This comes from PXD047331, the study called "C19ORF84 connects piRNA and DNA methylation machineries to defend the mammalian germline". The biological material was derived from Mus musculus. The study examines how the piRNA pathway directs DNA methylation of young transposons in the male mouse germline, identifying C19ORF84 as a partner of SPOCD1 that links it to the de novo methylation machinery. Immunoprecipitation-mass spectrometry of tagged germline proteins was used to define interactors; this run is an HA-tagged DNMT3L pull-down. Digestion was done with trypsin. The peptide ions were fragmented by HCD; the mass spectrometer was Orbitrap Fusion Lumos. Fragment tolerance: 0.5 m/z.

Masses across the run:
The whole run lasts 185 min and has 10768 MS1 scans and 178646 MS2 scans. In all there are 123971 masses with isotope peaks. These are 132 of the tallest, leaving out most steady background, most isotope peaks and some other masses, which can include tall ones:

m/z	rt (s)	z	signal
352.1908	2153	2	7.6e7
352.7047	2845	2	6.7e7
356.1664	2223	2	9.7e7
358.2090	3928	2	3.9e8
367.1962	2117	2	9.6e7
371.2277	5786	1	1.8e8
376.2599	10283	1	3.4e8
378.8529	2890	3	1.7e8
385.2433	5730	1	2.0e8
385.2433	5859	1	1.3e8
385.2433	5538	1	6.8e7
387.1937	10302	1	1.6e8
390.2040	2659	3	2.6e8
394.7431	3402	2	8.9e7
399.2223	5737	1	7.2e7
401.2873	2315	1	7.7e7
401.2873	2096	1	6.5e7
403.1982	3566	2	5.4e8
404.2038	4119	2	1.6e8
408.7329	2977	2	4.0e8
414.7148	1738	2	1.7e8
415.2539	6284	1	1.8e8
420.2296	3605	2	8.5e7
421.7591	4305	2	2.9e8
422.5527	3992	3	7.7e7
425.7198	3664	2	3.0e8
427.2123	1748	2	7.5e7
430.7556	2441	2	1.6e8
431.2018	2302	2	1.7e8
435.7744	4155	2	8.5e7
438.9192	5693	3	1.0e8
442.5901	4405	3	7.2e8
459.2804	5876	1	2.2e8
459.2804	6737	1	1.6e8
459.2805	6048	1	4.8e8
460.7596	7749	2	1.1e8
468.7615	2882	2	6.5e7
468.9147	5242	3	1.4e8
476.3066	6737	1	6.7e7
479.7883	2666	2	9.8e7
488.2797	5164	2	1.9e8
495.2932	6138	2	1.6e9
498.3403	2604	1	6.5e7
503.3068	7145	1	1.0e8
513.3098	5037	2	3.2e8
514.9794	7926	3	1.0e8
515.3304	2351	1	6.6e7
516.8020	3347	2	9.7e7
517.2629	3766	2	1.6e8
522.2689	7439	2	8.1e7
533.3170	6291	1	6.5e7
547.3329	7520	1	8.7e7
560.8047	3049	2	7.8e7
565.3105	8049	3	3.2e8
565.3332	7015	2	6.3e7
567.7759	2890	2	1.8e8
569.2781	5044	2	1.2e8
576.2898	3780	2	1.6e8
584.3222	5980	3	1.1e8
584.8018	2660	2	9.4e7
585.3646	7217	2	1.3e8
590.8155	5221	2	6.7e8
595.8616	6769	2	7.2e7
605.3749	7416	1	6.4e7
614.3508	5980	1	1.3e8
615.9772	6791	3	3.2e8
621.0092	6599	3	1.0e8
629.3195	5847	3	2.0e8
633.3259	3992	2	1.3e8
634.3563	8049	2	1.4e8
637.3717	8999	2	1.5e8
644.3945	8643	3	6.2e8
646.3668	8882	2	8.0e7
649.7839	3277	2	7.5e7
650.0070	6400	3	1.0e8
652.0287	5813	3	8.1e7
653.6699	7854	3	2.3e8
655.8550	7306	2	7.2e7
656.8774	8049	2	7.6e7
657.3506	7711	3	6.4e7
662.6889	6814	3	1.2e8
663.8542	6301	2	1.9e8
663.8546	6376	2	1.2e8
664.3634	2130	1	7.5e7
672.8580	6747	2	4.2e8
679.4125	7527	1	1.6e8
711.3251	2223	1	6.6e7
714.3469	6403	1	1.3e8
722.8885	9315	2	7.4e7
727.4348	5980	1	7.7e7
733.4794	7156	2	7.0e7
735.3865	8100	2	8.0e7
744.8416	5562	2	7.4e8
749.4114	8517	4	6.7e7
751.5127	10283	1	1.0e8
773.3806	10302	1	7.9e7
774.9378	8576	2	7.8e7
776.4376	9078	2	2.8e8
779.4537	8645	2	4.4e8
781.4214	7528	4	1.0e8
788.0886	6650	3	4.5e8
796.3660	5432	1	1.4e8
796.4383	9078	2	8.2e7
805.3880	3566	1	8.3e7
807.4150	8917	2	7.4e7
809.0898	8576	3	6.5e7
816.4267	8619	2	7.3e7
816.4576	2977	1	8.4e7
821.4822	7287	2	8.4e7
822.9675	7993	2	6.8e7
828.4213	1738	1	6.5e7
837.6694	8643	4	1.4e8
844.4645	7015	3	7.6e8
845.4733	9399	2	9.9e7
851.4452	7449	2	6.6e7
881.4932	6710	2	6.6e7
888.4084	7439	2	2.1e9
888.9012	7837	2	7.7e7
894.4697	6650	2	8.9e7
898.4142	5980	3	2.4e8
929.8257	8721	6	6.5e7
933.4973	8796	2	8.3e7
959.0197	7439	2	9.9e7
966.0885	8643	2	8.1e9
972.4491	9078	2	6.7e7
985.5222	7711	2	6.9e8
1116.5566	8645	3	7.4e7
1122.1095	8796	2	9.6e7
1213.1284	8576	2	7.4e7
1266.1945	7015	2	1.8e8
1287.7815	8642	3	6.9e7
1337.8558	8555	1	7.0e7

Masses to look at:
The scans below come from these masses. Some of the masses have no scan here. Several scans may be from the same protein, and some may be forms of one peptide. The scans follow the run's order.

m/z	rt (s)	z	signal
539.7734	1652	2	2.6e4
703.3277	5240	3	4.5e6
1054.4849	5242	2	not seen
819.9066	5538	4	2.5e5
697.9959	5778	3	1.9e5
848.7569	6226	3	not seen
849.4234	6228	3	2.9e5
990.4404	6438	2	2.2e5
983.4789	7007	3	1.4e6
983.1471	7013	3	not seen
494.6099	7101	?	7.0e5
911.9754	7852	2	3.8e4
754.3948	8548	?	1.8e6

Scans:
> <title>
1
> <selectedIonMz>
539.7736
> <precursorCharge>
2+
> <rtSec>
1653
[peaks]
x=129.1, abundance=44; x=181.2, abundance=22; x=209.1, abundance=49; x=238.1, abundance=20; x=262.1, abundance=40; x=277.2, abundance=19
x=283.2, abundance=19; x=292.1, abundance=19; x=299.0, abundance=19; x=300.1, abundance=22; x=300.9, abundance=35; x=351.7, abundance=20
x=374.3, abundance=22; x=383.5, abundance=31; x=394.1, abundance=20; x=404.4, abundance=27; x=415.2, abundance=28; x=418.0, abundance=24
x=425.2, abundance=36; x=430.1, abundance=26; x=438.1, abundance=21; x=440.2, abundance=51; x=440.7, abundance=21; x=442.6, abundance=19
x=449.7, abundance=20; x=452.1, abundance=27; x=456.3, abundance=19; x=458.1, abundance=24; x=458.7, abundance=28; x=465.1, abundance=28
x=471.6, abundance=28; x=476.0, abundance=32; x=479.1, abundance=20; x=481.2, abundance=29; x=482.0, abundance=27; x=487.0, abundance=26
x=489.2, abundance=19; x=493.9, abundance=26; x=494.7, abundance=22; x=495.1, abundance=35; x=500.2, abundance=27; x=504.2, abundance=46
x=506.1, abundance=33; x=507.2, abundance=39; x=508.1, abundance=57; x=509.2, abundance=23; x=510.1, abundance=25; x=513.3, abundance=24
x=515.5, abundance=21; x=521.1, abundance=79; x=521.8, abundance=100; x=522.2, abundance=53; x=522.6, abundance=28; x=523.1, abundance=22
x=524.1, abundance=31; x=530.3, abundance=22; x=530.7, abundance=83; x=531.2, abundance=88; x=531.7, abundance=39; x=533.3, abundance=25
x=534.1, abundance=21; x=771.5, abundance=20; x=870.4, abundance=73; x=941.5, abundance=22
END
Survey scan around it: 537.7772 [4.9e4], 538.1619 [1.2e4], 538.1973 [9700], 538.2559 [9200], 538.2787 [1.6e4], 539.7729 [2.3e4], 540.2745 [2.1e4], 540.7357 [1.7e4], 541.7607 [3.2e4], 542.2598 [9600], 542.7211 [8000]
Hits:
1. HAVTDDKHR - very strong, 98%
Source protein: PHD finger protein 3 (Phf3, B2RQG2)
Peaks accounted for:
440.2  y3
771.5  y6
870.4  y7
941.5  y8
209.1  b2
524.1  b5
181.2  a2
530.7  parent-H2O 2+

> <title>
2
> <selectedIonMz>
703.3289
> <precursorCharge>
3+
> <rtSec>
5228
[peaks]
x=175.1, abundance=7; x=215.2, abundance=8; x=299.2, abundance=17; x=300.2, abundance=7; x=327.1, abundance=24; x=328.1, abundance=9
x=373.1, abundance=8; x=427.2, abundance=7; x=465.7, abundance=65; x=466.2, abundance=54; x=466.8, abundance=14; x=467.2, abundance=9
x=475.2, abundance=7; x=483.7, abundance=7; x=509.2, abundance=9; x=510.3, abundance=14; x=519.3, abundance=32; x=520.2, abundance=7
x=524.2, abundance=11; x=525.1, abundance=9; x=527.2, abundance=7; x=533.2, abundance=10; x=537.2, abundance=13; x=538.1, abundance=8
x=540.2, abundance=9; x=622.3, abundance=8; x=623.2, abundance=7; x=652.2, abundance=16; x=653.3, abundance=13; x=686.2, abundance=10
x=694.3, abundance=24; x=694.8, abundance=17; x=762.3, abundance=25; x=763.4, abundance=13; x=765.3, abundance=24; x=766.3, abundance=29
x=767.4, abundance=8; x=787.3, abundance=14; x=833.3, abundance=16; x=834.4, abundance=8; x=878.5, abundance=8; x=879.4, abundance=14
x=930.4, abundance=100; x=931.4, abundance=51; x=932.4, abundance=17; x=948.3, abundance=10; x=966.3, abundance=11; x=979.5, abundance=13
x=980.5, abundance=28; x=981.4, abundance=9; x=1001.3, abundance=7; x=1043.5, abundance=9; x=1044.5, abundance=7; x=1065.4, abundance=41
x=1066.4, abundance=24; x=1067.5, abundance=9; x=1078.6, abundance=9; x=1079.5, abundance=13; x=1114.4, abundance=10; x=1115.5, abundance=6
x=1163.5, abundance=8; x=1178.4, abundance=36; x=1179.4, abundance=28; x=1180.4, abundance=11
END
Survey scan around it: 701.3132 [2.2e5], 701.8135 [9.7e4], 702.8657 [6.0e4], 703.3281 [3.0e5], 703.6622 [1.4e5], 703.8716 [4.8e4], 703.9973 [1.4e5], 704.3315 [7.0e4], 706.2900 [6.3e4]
Hits:
1. KDEPM[+15.9949]DM[+15.9949]SVIPAGGEPFQK - very strong, 99%
Source protein: a variant or close relative of TP53-binding protein 1 (Tp53bp1, P70399)
Peaks accounted for:
519.3  y4
762.3  y7
833.3  y8
930.4  y9
465.7  y9 2+
1043.5  y10
373.1  b3
879.4  b7
966.3  b8
483.7  b8 2+
1065.4  b9
533.2  b9 2+
1178.4  b10
948.3  b8-H2O
524.2  b9-H2O 2+
520.2  y4 isotope
763.4  y7 isotope
834.4  y8 isotope
931.4  y9 isotope
1044.5  y10 isotope
1066.4  b9 isotope
1179.4  b10 isotope

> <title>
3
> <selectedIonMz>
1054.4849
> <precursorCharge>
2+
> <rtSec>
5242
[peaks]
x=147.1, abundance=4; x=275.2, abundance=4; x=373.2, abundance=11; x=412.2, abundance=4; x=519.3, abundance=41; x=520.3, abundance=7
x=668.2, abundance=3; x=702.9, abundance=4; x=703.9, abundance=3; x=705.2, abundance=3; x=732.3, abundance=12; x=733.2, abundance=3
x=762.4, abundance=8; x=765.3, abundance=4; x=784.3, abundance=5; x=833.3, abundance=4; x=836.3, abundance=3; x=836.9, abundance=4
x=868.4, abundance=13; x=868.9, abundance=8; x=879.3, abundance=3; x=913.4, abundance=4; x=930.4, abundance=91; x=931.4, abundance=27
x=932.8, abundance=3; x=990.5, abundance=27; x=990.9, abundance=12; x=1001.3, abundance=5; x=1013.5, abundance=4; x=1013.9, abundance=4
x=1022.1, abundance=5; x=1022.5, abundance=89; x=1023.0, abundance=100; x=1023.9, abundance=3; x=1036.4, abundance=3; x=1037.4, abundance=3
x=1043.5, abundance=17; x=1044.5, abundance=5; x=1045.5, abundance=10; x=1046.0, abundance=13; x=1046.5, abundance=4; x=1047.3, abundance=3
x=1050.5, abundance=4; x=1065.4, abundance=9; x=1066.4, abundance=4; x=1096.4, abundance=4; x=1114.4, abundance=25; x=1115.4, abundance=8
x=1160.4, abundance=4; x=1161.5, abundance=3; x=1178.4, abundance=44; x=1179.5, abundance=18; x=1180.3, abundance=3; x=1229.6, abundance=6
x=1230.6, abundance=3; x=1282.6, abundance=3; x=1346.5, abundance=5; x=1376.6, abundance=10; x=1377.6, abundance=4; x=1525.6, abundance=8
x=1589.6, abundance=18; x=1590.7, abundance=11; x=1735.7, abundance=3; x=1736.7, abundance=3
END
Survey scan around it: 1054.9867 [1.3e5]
Same neutral mass as scan 2, at another charge and at about the same time. The peaks in common include scan 2's b7, b9, b10, y4, y7, y8, y9 and y10.
Hits:
1. KDEPM[+15.9949]DM[+15.9949]SVIPAGGEPFQK - very strong, 99%
Source protein: a variant or close relative of TP53-binding protein 1 (Tp53bp1, P70399)
Peaks accounted for:
147.1  y1
275.2  y2
519.3  y4
705.2  y6
762.4  y7
833.3  y8
930.4  y9
1043.5  y10
1229.6  y12
1376.6  y13
1735.7  y16
868.4  y16 2+
932.8  y17 2+
990.5  y18 2+
373.2  b3
732.3  b6
879.3  b7
1065.4  b9
1178.4  b10
1346.5  b12
1589.6  b15
913.4  y9-NH3
1047.3  b9-H2O
1160.4  b10-H2O
1037.4  a9
1045.5  parent-H2O 2+
520.3  y4 isotope
733.2  b6 isotope
931.4  y9 isotope
1044.5  y10 isotope
1066.4  b9 isotope
1179.5  b10 isotope
1230.6  y12 isotope
1377.6  y13 isotope
1590.7  b15 isotope
1736.7  y16 isotope

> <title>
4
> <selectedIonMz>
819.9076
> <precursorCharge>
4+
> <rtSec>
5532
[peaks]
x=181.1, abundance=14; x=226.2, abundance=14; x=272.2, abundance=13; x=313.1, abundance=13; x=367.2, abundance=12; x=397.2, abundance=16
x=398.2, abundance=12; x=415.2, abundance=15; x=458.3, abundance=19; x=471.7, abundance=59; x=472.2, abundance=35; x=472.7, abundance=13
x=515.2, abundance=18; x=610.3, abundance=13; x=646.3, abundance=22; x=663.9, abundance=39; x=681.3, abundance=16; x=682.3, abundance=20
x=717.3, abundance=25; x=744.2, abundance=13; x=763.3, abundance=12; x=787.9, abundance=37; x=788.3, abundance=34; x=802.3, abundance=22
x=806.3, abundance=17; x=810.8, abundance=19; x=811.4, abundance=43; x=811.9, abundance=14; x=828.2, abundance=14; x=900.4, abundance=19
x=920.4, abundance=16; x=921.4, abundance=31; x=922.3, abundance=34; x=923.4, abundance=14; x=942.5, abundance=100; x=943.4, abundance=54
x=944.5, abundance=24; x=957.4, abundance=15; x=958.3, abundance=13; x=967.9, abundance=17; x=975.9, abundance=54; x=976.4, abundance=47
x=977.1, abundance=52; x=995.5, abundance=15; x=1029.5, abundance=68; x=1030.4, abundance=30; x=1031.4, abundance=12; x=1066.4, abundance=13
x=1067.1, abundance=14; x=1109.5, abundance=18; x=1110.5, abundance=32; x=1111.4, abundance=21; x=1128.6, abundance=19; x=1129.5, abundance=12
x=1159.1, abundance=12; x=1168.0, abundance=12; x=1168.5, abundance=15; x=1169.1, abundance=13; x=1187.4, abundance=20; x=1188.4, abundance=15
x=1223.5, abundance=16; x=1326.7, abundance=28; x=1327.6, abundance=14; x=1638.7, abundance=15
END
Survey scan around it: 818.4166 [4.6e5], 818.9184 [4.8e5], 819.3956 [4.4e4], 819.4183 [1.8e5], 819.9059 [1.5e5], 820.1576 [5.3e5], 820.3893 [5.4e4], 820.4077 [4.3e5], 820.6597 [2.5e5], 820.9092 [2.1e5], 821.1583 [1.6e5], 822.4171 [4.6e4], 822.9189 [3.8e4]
Hits:
1. LHDDEAM[+15.9949]ETEKPLLPSQPTVSPQASTPVSR - very strong, 99%
Source protein: a variant or close relative of TP53-binding protein 1 (Tp53bp1, P70399)
Peaks accounted for:
181.1  y3 2+
458.3  y4
646.3  y6
717.3  y7
942.5  y9
471.7  y9 2+
1029.5  y10
515.2  y10 2+
1128.6  y11
1326.7  y13
663.9  y13 2+
1110.5  y21 2+
610.3  b5
681.3  b6
828.2  b7
957.4  b8
1187.4  b10
763.3  b13 2+
1638.7  b14
975.9  b17 2+
1168.5  b21 2+
1159.1  b21-H2O 2+
810.8  y16-H2O 2+ or b14-H2O 2+
1066.4  b19-NH3 2+ or b19-H2O 2+
943.4  y9 isotope
1030.4  y10 isotope
1129.5  y11 isotope
1188.4  b10 isotope
1327.6  y13 isotope

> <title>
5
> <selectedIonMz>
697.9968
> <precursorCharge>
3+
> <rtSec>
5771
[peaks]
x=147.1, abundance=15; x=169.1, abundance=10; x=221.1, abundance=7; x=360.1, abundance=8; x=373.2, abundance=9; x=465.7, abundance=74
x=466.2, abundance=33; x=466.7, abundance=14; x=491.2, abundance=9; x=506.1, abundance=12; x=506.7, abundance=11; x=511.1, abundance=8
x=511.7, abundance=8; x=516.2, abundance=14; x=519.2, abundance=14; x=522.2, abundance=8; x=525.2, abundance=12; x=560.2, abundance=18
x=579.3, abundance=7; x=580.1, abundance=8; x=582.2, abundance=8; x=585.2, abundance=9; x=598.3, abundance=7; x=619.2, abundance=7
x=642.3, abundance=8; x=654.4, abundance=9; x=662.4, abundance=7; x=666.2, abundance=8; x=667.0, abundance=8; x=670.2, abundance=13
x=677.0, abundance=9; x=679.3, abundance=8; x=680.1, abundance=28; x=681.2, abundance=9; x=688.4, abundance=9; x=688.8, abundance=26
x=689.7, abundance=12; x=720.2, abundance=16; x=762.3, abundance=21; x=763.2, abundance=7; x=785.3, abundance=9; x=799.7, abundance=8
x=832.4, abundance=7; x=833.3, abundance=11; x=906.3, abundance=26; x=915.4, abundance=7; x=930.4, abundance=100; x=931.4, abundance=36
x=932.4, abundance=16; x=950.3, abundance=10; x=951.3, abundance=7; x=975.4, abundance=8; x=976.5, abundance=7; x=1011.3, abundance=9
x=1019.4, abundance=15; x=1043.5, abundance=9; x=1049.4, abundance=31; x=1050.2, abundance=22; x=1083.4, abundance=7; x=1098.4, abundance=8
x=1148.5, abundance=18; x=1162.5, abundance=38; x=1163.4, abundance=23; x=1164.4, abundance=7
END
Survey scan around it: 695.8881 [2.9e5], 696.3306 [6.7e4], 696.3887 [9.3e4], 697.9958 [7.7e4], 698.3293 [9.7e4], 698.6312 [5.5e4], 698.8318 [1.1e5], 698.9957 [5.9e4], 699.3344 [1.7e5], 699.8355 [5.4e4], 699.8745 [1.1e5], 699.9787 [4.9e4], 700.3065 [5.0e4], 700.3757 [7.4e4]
Against scan 3, this peptide measures about 15.99 Da lighter. Recurring here: scan 3's b3, y1, y4, y7, y8, y9 and y10. Moved by the same mass: scan 3's b9 to 1049.4, b10 to 1162.5.
Hits:
1. KDEPMDM[+15.9949]SVIPAGGEPFQK - moderate, 65%
2. KDEPM[+15.9949]DMSVIPAGGEPFQK - very weak, 30%
Source protein: a variant or close relative of TP53-binding protein 1 (Tp53bp1, P70399)
Peaks accounted for (top candidate):
147.1  y1
519.2  y4
762.3  y7
833.3  y8
930.4  y9
465.7  y9 2+
1043.5  y10
522.2  y10 2+
688.8  y13 2+
373.2  b3
950.3  b8
1049.4  b9
525.2  b9 2+
1162.5  b10
582.2  b10 2+
666.2  b12 2+
516.2  b9-H2O 2+
763.2  y7 isotope
931.4  y9 isotope
951.3  b8 isotope
1050.2  b9 isotope
1163.4  b10 isotope

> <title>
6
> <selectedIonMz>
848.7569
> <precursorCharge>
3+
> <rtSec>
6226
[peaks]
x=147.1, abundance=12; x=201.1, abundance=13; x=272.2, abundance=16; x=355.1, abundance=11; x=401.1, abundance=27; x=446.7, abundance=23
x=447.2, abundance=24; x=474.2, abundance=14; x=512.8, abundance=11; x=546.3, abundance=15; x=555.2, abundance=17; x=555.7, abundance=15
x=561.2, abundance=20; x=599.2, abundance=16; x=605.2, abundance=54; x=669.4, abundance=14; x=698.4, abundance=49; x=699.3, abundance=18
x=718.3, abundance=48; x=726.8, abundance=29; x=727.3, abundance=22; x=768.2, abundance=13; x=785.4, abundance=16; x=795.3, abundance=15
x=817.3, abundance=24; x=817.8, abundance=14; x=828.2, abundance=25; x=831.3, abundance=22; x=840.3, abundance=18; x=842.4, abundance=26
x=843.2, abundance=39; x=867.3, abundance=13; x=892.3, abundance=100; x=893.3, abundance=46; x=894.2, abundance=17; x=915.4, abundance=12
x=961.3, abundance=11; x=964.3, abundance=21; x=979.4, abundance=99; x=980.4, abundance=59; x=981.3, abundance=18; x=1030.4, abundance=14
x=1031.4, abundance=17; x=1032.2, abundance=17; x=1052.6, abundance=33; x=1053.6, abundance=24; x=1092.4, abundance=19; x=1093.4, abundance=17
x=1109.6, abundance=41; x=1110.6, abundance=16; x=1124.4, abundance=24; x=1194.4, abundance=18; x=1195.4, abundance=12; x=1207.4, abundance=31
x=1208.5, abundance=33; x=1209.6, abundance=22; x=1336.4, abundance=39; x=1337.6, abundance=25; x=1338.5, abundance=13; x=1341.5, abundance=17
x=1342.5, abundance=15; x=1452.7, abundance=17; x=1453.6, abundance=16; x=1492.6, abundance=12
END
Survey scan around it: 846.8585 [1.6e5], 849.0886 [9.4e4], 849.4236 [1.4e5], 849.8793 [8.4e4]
Hits:
1. LRETVVSGPLGVEDISPSM[+15.9949]SPDDK - very strong, 99%
Source protein: a variant or close relative of TP53-binding protein 1 (Tp53bp1, P70399)
Peaks accounted for:
147.1  y1
474.2  y4
561.2  y5
795.3  y7
892.3  y8
446.7  y8 2+
979.4  y9
1092.4  y10
1207.4  y11
1336.4  y12
718.3  y13 2+
1492.6  y14
599.2  b5
698.4  b6
785.4  b7
842.4  b8
1052.6  b10
1109.6  b11
555.2  b11 2+
1208.5  b12
605.2  b12 2+
669.4  b13 2+
1452.7  b14
726.8  b14 2+
961.3  y9-H2O
699.3  b6 isotope
893.3  y8 isotope
980.4  y9 isotope
1053.6  b10 isotope
1093.4  y10 isotope
1110.6  b11 isotope
1209.6  b12 isotope
1337.6  y12 isotope
1453.6  b14 isotope

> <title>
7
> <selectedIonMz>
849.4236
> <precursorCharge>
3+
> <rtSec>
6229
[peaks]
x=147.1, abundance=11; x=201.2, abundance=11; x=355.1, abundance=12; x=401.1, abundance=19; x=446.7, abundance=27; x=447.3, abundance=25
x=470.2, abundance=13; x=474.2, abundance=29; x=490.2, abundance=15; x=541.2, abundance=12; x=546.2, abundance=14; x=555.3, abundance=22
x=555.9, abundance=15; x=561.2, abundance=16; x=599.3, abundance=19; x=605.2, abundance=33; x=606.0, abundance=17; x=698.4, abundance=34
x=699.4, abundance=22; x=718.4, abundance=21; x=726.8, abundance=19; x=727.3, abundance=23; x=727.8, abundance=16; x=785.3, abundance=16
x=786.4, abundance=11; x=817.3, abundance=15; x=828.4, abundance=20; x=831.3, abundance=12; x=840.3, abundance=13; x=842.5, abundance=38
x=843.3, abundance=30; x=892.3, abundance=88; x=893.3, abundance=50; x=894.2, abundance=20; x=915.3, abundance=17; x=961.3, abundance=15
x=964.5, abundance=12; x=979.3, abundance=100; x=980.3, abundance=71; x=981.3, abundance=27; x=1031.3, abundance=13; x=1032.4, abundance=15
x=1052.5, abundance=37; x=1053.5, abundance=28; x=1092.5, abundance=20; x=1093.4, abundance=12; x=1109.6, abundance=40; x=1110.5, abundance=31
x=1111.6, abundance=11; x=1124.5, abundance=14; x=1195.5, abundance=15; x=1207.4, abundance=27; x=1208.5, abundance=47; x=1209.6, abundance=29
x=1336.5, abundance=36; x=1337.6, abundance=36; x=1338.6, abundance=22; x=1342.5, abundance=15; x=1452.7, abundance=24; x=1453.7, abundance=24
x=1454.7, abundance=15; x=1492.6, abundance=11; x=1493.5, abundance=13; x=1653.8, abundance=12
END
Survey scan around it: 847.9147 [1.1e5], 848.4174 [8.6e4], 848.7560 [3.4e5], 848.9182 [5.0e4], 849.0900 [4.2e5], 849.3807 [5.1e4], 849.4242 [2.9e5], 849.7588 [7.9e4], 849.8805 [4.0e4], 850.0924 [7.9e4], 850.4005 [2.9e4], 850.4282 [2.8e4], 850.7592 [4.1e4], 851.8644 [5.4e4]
Hits:
1. LRETVVSGPLGVEDISPSM[+15.9949]SPDDK as its M+2 isotope - strong, 95%
Source protein: a variant or close relative of TP53-binding protein 1 (Tp53bp1, P70399)
Peaks accounted for:
147.1  y1
474.2  y4
561.2  y5
892.3  y8
446.7  y8 2+
979.3  y9
490.2  y9 2+
1207.4  y11
1336.5  y12
718.4  y13 2+
1492.6  y14
599.3  b5
698.4  b6
785.3  b7
842.5  b8
470.2  b9 2+
1052.5  b10
1109.6  b11
555.3  b11 2+
1208.5  b12
605.2  b12 2+
1452.7  b14
727.3  b14 2+
961.3  y9-H2O
964.5  y19-H2O 2+
915.3  y18-NH3 2+ or y18-H2O 2+
1092.5  y10 or b11-NH3
893.3  y8 isotope
980.3  y9 isotope
1053.5  b10 isotope
1110.5  b11 isotope
1209.6  b12 isotope
1337.6  y12 isotope
1453.7  b14 isotope
1493.5  y14 isotope

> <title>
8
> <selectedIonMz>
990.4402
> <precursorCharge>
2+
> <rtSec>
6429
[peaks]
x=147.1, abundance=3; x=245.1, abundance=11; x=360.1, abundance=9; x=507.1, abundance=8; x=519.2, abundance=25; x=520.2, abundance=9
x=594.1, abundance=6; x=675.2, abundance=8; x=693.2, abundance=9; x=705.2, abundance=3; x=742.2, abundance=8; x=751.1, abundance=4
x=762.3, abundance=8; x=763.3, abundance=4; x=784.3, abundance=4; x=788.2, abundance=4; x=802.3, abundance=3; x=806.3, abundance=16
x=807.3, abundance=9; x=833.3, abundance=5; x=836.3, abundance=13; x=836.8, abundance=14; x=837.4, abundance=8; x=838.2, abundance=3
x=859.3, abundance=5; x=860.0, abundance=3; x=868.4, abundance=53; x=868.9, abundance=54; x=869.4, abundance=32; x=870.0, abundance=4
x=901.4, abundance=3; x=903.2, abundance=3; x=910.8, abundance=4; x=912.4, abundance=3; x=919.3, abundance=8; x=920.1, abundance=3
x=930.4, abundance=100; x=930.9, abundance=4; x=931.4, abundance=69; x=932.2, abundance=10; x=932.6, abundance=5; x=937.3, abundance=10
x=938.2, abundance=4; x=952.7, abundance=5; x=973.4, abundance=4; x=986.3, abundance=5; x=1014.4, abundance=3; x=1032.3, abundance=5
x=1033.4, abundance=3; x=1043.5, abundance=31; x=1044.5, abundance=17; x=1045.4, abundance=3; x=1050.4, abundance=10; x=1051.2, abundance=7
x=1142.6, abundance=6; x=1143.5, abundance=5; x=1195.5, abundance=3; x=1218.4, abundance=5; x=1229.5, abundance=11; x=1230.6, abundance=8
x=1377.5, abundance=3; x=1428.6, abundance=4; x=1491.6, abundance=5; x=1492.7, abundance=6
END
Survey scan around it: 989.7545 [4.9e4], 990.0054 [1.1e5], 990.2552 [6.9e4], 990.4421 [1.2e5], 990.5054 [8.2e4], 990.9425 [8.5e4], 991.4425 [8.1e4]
Relative to scan 3, this peptide measures about 128.09 Da lighter. Recurring here: scan 3's y1, y4, y6, y7, y8, y9, y10 and y12. Shifted by that mass: scan 3's b3 to 245.1 (b2 here), b7 to 751.1 (b6 here), b9 to 937.3 (b8 here), b10 to 1050.4 (b9 here), b12 to 1218.4 (b11 here).
Hits:
1. DEPM[+15.9949]DM[+15.9949]SVIPAGGEPFQK - very strong, 99%
Source protein: a variant or close relative of TP53-binding protein 1 (Tp53bp1, P70399)
Peaks accounted for:
147.1  y1
519.2  y4
705.2  y6
762.3  y7
833.3  y8
930.4  y9
1043.5  y10
1142.6  y11
1229.5  y12
1491.6  y14
868.9  y16 2+
245.1  b2
751.1  b6
937.3  b8
1050.4  b9
1218.4  b11
912.4  y9-H2O
919.3  b8-H2O
1032.3  b9-H2O
520.2  y4 isotope
763.3  y7 isotope
920.1  b8-H2O isotope
938.2  b8 isotope
1044.5  y10 isotope
1051.2  b9 isotope
1143.5  y11 isotope
1230.6  y12 isotope

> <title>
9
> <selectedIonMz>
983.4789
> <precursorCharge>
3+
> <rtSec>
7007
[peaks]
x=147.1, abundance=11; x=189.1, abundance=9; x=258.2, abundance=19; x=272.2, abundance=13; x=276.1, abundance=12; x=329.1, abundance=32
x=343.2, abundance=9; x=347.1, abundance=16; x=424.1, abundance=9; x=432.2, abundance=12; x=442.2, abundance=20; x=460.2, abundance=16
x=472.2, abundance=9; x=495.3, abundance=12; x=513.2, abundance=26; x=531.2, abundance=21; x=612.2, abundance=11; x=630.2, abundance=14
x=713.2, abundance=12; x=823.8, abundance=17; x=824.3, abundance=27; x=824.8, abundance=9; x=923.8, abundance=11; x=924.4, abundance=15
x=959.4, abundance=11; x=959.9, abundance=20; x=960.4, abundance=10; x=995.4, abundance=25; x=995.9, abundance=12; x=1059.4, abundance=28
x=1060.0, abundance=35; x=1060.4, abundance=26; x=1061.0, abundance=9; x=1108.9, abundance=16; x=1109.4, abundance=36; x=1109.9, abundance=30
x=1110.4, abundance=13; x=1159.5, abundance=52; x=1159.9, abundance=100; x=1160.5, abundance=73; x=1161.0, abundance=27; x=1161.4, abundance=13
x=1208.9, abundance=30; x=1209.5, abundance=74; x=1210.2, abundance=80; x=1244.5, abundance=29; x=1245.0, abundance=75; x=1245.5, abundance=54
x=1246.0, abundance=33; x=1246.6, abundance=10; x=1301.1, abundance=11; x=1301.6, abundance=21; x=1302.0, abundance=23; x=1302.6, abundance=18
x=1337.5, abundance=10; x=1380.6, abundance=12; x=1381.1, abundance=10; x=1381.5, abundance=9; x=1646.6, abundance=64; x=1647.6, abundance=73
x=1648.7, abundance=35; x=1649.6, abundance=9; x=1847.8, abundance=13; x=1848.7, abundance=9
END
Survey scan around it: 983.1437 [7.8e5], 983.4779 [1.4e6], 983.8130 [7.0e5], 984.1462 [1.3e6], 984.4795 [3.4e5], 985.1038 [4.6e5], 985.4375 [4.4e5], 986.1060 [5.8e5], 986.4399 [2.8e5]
Hits:
1. TSSALAVTVEAASLPEEEKEEEELEEK as its M+1 isotope - strong, 90%
Source protein: a variant or close relative of TP53-binding protein 1 (Tp53bp1, P70399)
Peaks accounted for:
147.1  y1
1646.6  y13
823.8  y13 2+
924.4  y15 2+
959.9  y16 2+
995.4  y17 2+
1060.0  y18 2+
1109.4  y19 2+
1159.9  y20 2+
1209.5  y21 2+
1245.0  y22 2+
1301.1  y23 2+
189.1  b2
347.1  b4
460.2  b5
531.2  b6
630.2  b7
1301.6  b14
329.1  b4-H2O
442.2  b5-H2O
513.2  b6-H2O
612.2  b7-H2O
713.2  b8-H2O
432.2  a5
258.2  b3-H2O or y2-H2O
276.1  y2 or b3
1380.6  y25 2+ or b15-H2O
1647.6  y13 isotope

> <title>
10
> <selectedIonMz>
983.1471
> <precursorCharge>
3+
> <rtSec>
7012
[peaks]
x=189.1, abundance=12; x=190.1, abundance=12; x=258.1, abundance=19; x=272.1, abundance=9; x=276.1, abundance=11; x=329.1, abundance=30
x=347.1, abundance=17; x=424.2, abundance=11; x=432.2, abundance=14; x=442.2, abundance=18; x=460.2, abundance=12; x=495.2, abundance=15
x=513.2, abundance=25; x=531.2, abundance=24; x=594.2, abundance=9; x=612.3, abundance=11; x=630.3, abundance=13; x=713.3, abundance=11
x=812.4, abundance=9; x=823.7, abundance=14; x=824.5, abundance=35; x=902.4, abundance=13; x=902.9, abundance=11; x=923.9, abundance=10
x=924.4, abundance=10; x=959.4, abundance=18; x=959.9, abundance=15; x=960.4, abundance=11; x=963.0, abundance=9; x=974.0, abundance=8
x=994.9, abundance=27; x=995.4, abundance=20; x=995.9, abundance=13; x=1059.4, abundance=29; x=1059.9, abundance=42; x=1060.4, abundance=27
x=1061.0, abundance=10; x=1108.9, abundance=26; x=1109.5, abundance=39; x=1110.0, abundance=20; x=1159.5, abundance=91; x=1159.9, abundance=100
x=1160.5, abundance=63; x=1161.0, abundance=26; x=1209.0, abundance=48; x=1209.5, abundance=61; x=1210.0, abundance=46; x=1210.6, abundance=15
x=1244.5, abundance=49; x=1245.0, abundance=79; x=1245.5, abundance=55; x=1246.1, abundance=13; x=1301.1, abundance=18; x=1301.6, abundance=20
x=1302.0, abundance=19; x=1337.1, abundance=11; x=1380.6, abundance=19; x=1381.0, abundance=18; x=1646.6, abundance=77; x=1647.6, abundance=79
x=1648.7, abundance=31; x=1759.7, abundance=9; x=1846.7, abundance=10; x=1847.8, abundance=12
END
Hits:
1. TSSALAVTVEAASLPEEEKEEEELEEK - very strong, 99%
Source protein: a variant or close relative of TP53-binding protein 1 (Tp53bp1, P70399)
Peaks accounted for:
1646.6  y13
823.7  y13 2+
1759.7  y14
1846.7  y15
924.4  y15 2+
959.9  y16 2+
994.9  y17 2+
1059.9  y18 2+
1109.5  y19 2+
1159.9  y20 2+
1209.5  y21 2+
1245.0  y22 2+
1301.1  y23 2+
189.1  b2
347.1  b4
460.2  b5
531.2  b6
630.3  b7
1301.6  b14
329.1  b4-H2O
442.2  b5-H2O
513.2  b6-H2O
612.3  b7-H2O
713.3  b8-H2O
812.4  b9-H2O
432.2  a5
258.1  b3-H2O or y2-H2O
276.1  y2 or b3
1337.1  y24 2+ or b25 2+
1380.6  y25 2+ or b15-H2O
1647.6  y13 isotope
1847.8  y15 isotope

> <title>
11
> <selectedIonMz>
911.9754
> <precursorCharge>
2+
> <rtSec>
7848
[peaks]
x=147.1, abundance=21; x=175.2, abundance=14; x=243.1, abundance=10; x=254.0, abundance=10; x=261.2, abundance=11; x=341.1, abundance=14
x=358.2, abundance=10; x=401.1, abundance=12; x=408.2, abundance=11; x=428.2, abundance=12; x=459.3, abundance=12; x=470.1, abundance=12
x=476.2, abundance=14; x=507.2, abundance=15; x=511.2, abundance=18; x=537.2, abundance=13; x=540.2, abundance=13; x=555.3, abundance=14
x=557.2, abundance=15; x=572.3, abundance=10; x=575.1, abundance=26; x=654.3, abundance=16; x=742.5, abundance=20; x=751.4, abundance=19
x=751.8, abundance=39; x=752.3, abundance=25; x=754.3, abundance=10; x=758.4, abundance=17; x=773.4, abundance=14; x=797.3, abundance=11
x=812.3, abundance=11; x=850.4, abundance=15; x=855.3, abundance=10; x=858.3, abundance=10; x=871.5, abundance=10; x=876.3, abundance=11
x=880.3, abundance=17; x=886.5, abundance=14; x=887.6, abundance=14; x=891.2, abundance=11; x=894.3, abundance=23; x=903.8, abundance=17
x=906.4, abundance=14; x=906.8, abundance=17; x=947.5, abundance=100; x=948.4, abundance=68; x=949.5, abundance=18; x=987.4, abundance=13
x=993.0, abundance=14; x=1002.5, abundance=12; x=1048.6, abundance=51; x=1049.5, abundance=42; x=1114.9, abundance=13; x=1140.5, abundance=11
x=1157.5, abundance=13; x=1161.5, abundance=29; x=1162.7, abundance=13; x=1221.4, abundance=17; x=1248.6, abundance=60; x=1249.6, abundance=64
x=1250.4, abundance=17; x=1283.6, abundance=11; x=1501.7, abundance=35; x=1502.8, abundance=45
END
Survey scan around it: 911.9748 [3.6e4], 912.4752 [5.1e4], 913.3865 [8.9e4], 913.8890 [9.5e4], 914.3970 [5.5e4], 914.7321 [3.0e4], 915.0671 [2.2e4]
Hits:
1. SSM[+15.9949]PGVSLTPPVFVFNK - very strong, 99%
Source protein: Transmembrane and coiled-coil domain protein 3 (Tmcc3, Q8R310)
Peaks accounted for:
147.1  y1
261.2  y2
408.2  y3
507.2  y4
654.3  y5
850.4  y7
947.5  y8
1048.6  y9
1161.5  y10
1248.6  y11
1501.7  y14
751.8  y14 2+
476.2  b5
575.1  b6
876.3  b9
243.1  y2-H2O
401.1  b4-H2O
557.2  b6-H2O
858.3  b9-H2O
948.4  y8 isotope
1049.5  y9 isotope
1162.7  y10 isotope

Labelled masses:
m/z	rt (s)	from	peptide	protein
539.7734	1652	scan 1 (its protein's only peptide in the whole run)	HAVTDDKHR	Phf3 (rests on one peptide)
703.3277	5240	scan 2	KDEPM[+15.9949]DM[+15.9949]SVIPAGGEPFQK	a variant or close relative of Tp53bp1
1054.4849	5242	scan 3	KDEPM[+15.9949]DM[+15.9949]SVIPAGGEPFQK	a variant or close relative of Tp53bp1
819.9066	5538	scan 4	LHDDEAM[+15.9949]ETEKPLLPSQPTVSPQASTPVSR	a variant or close relative of Tp53bp1
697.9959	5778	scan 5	KDEPMDM[+15.9949]SVIPAGGEPFQK (site uncertain)	a variant or close relative of Tp53bp1
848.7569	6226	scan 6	LRETVVSGPLGVEDISPSM[+15.9949]SPDDK	a variant or close relative of Tp53bp1
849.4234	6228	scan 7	LRETVVSGPLGVEDISPSM[+15.9949]SPDDK as its M+2 isotope	a variant or close relative of Tp53bp1
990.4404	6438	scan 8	DEPM[+15.9949]DM[+15.9949]SVIPAGGEPFQK	a variant or close relative of Tp53bp1
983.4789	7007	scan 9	TSSALAVTVEAASLPEEEKEEEELEEK as its M+1 isotope	a variant or close relative of Tp53bp1
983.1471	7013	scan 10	TSSALAVTVEAASLPEEEKEEEELEEK	a variant or close relative of Tp53bp1
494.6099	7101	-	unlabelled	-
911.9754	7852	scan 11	SSM[+15.9949]PGVSLTPPVFVFNK	Tmcc3
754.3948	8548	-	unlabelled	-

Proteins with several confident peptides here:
- Scans 2, 3, 4, 5, 6, 7, 8, 9 and 10: 5 peptides of TP53-binding protein 1 (Tp53bp1, P70399) or of its close relatives.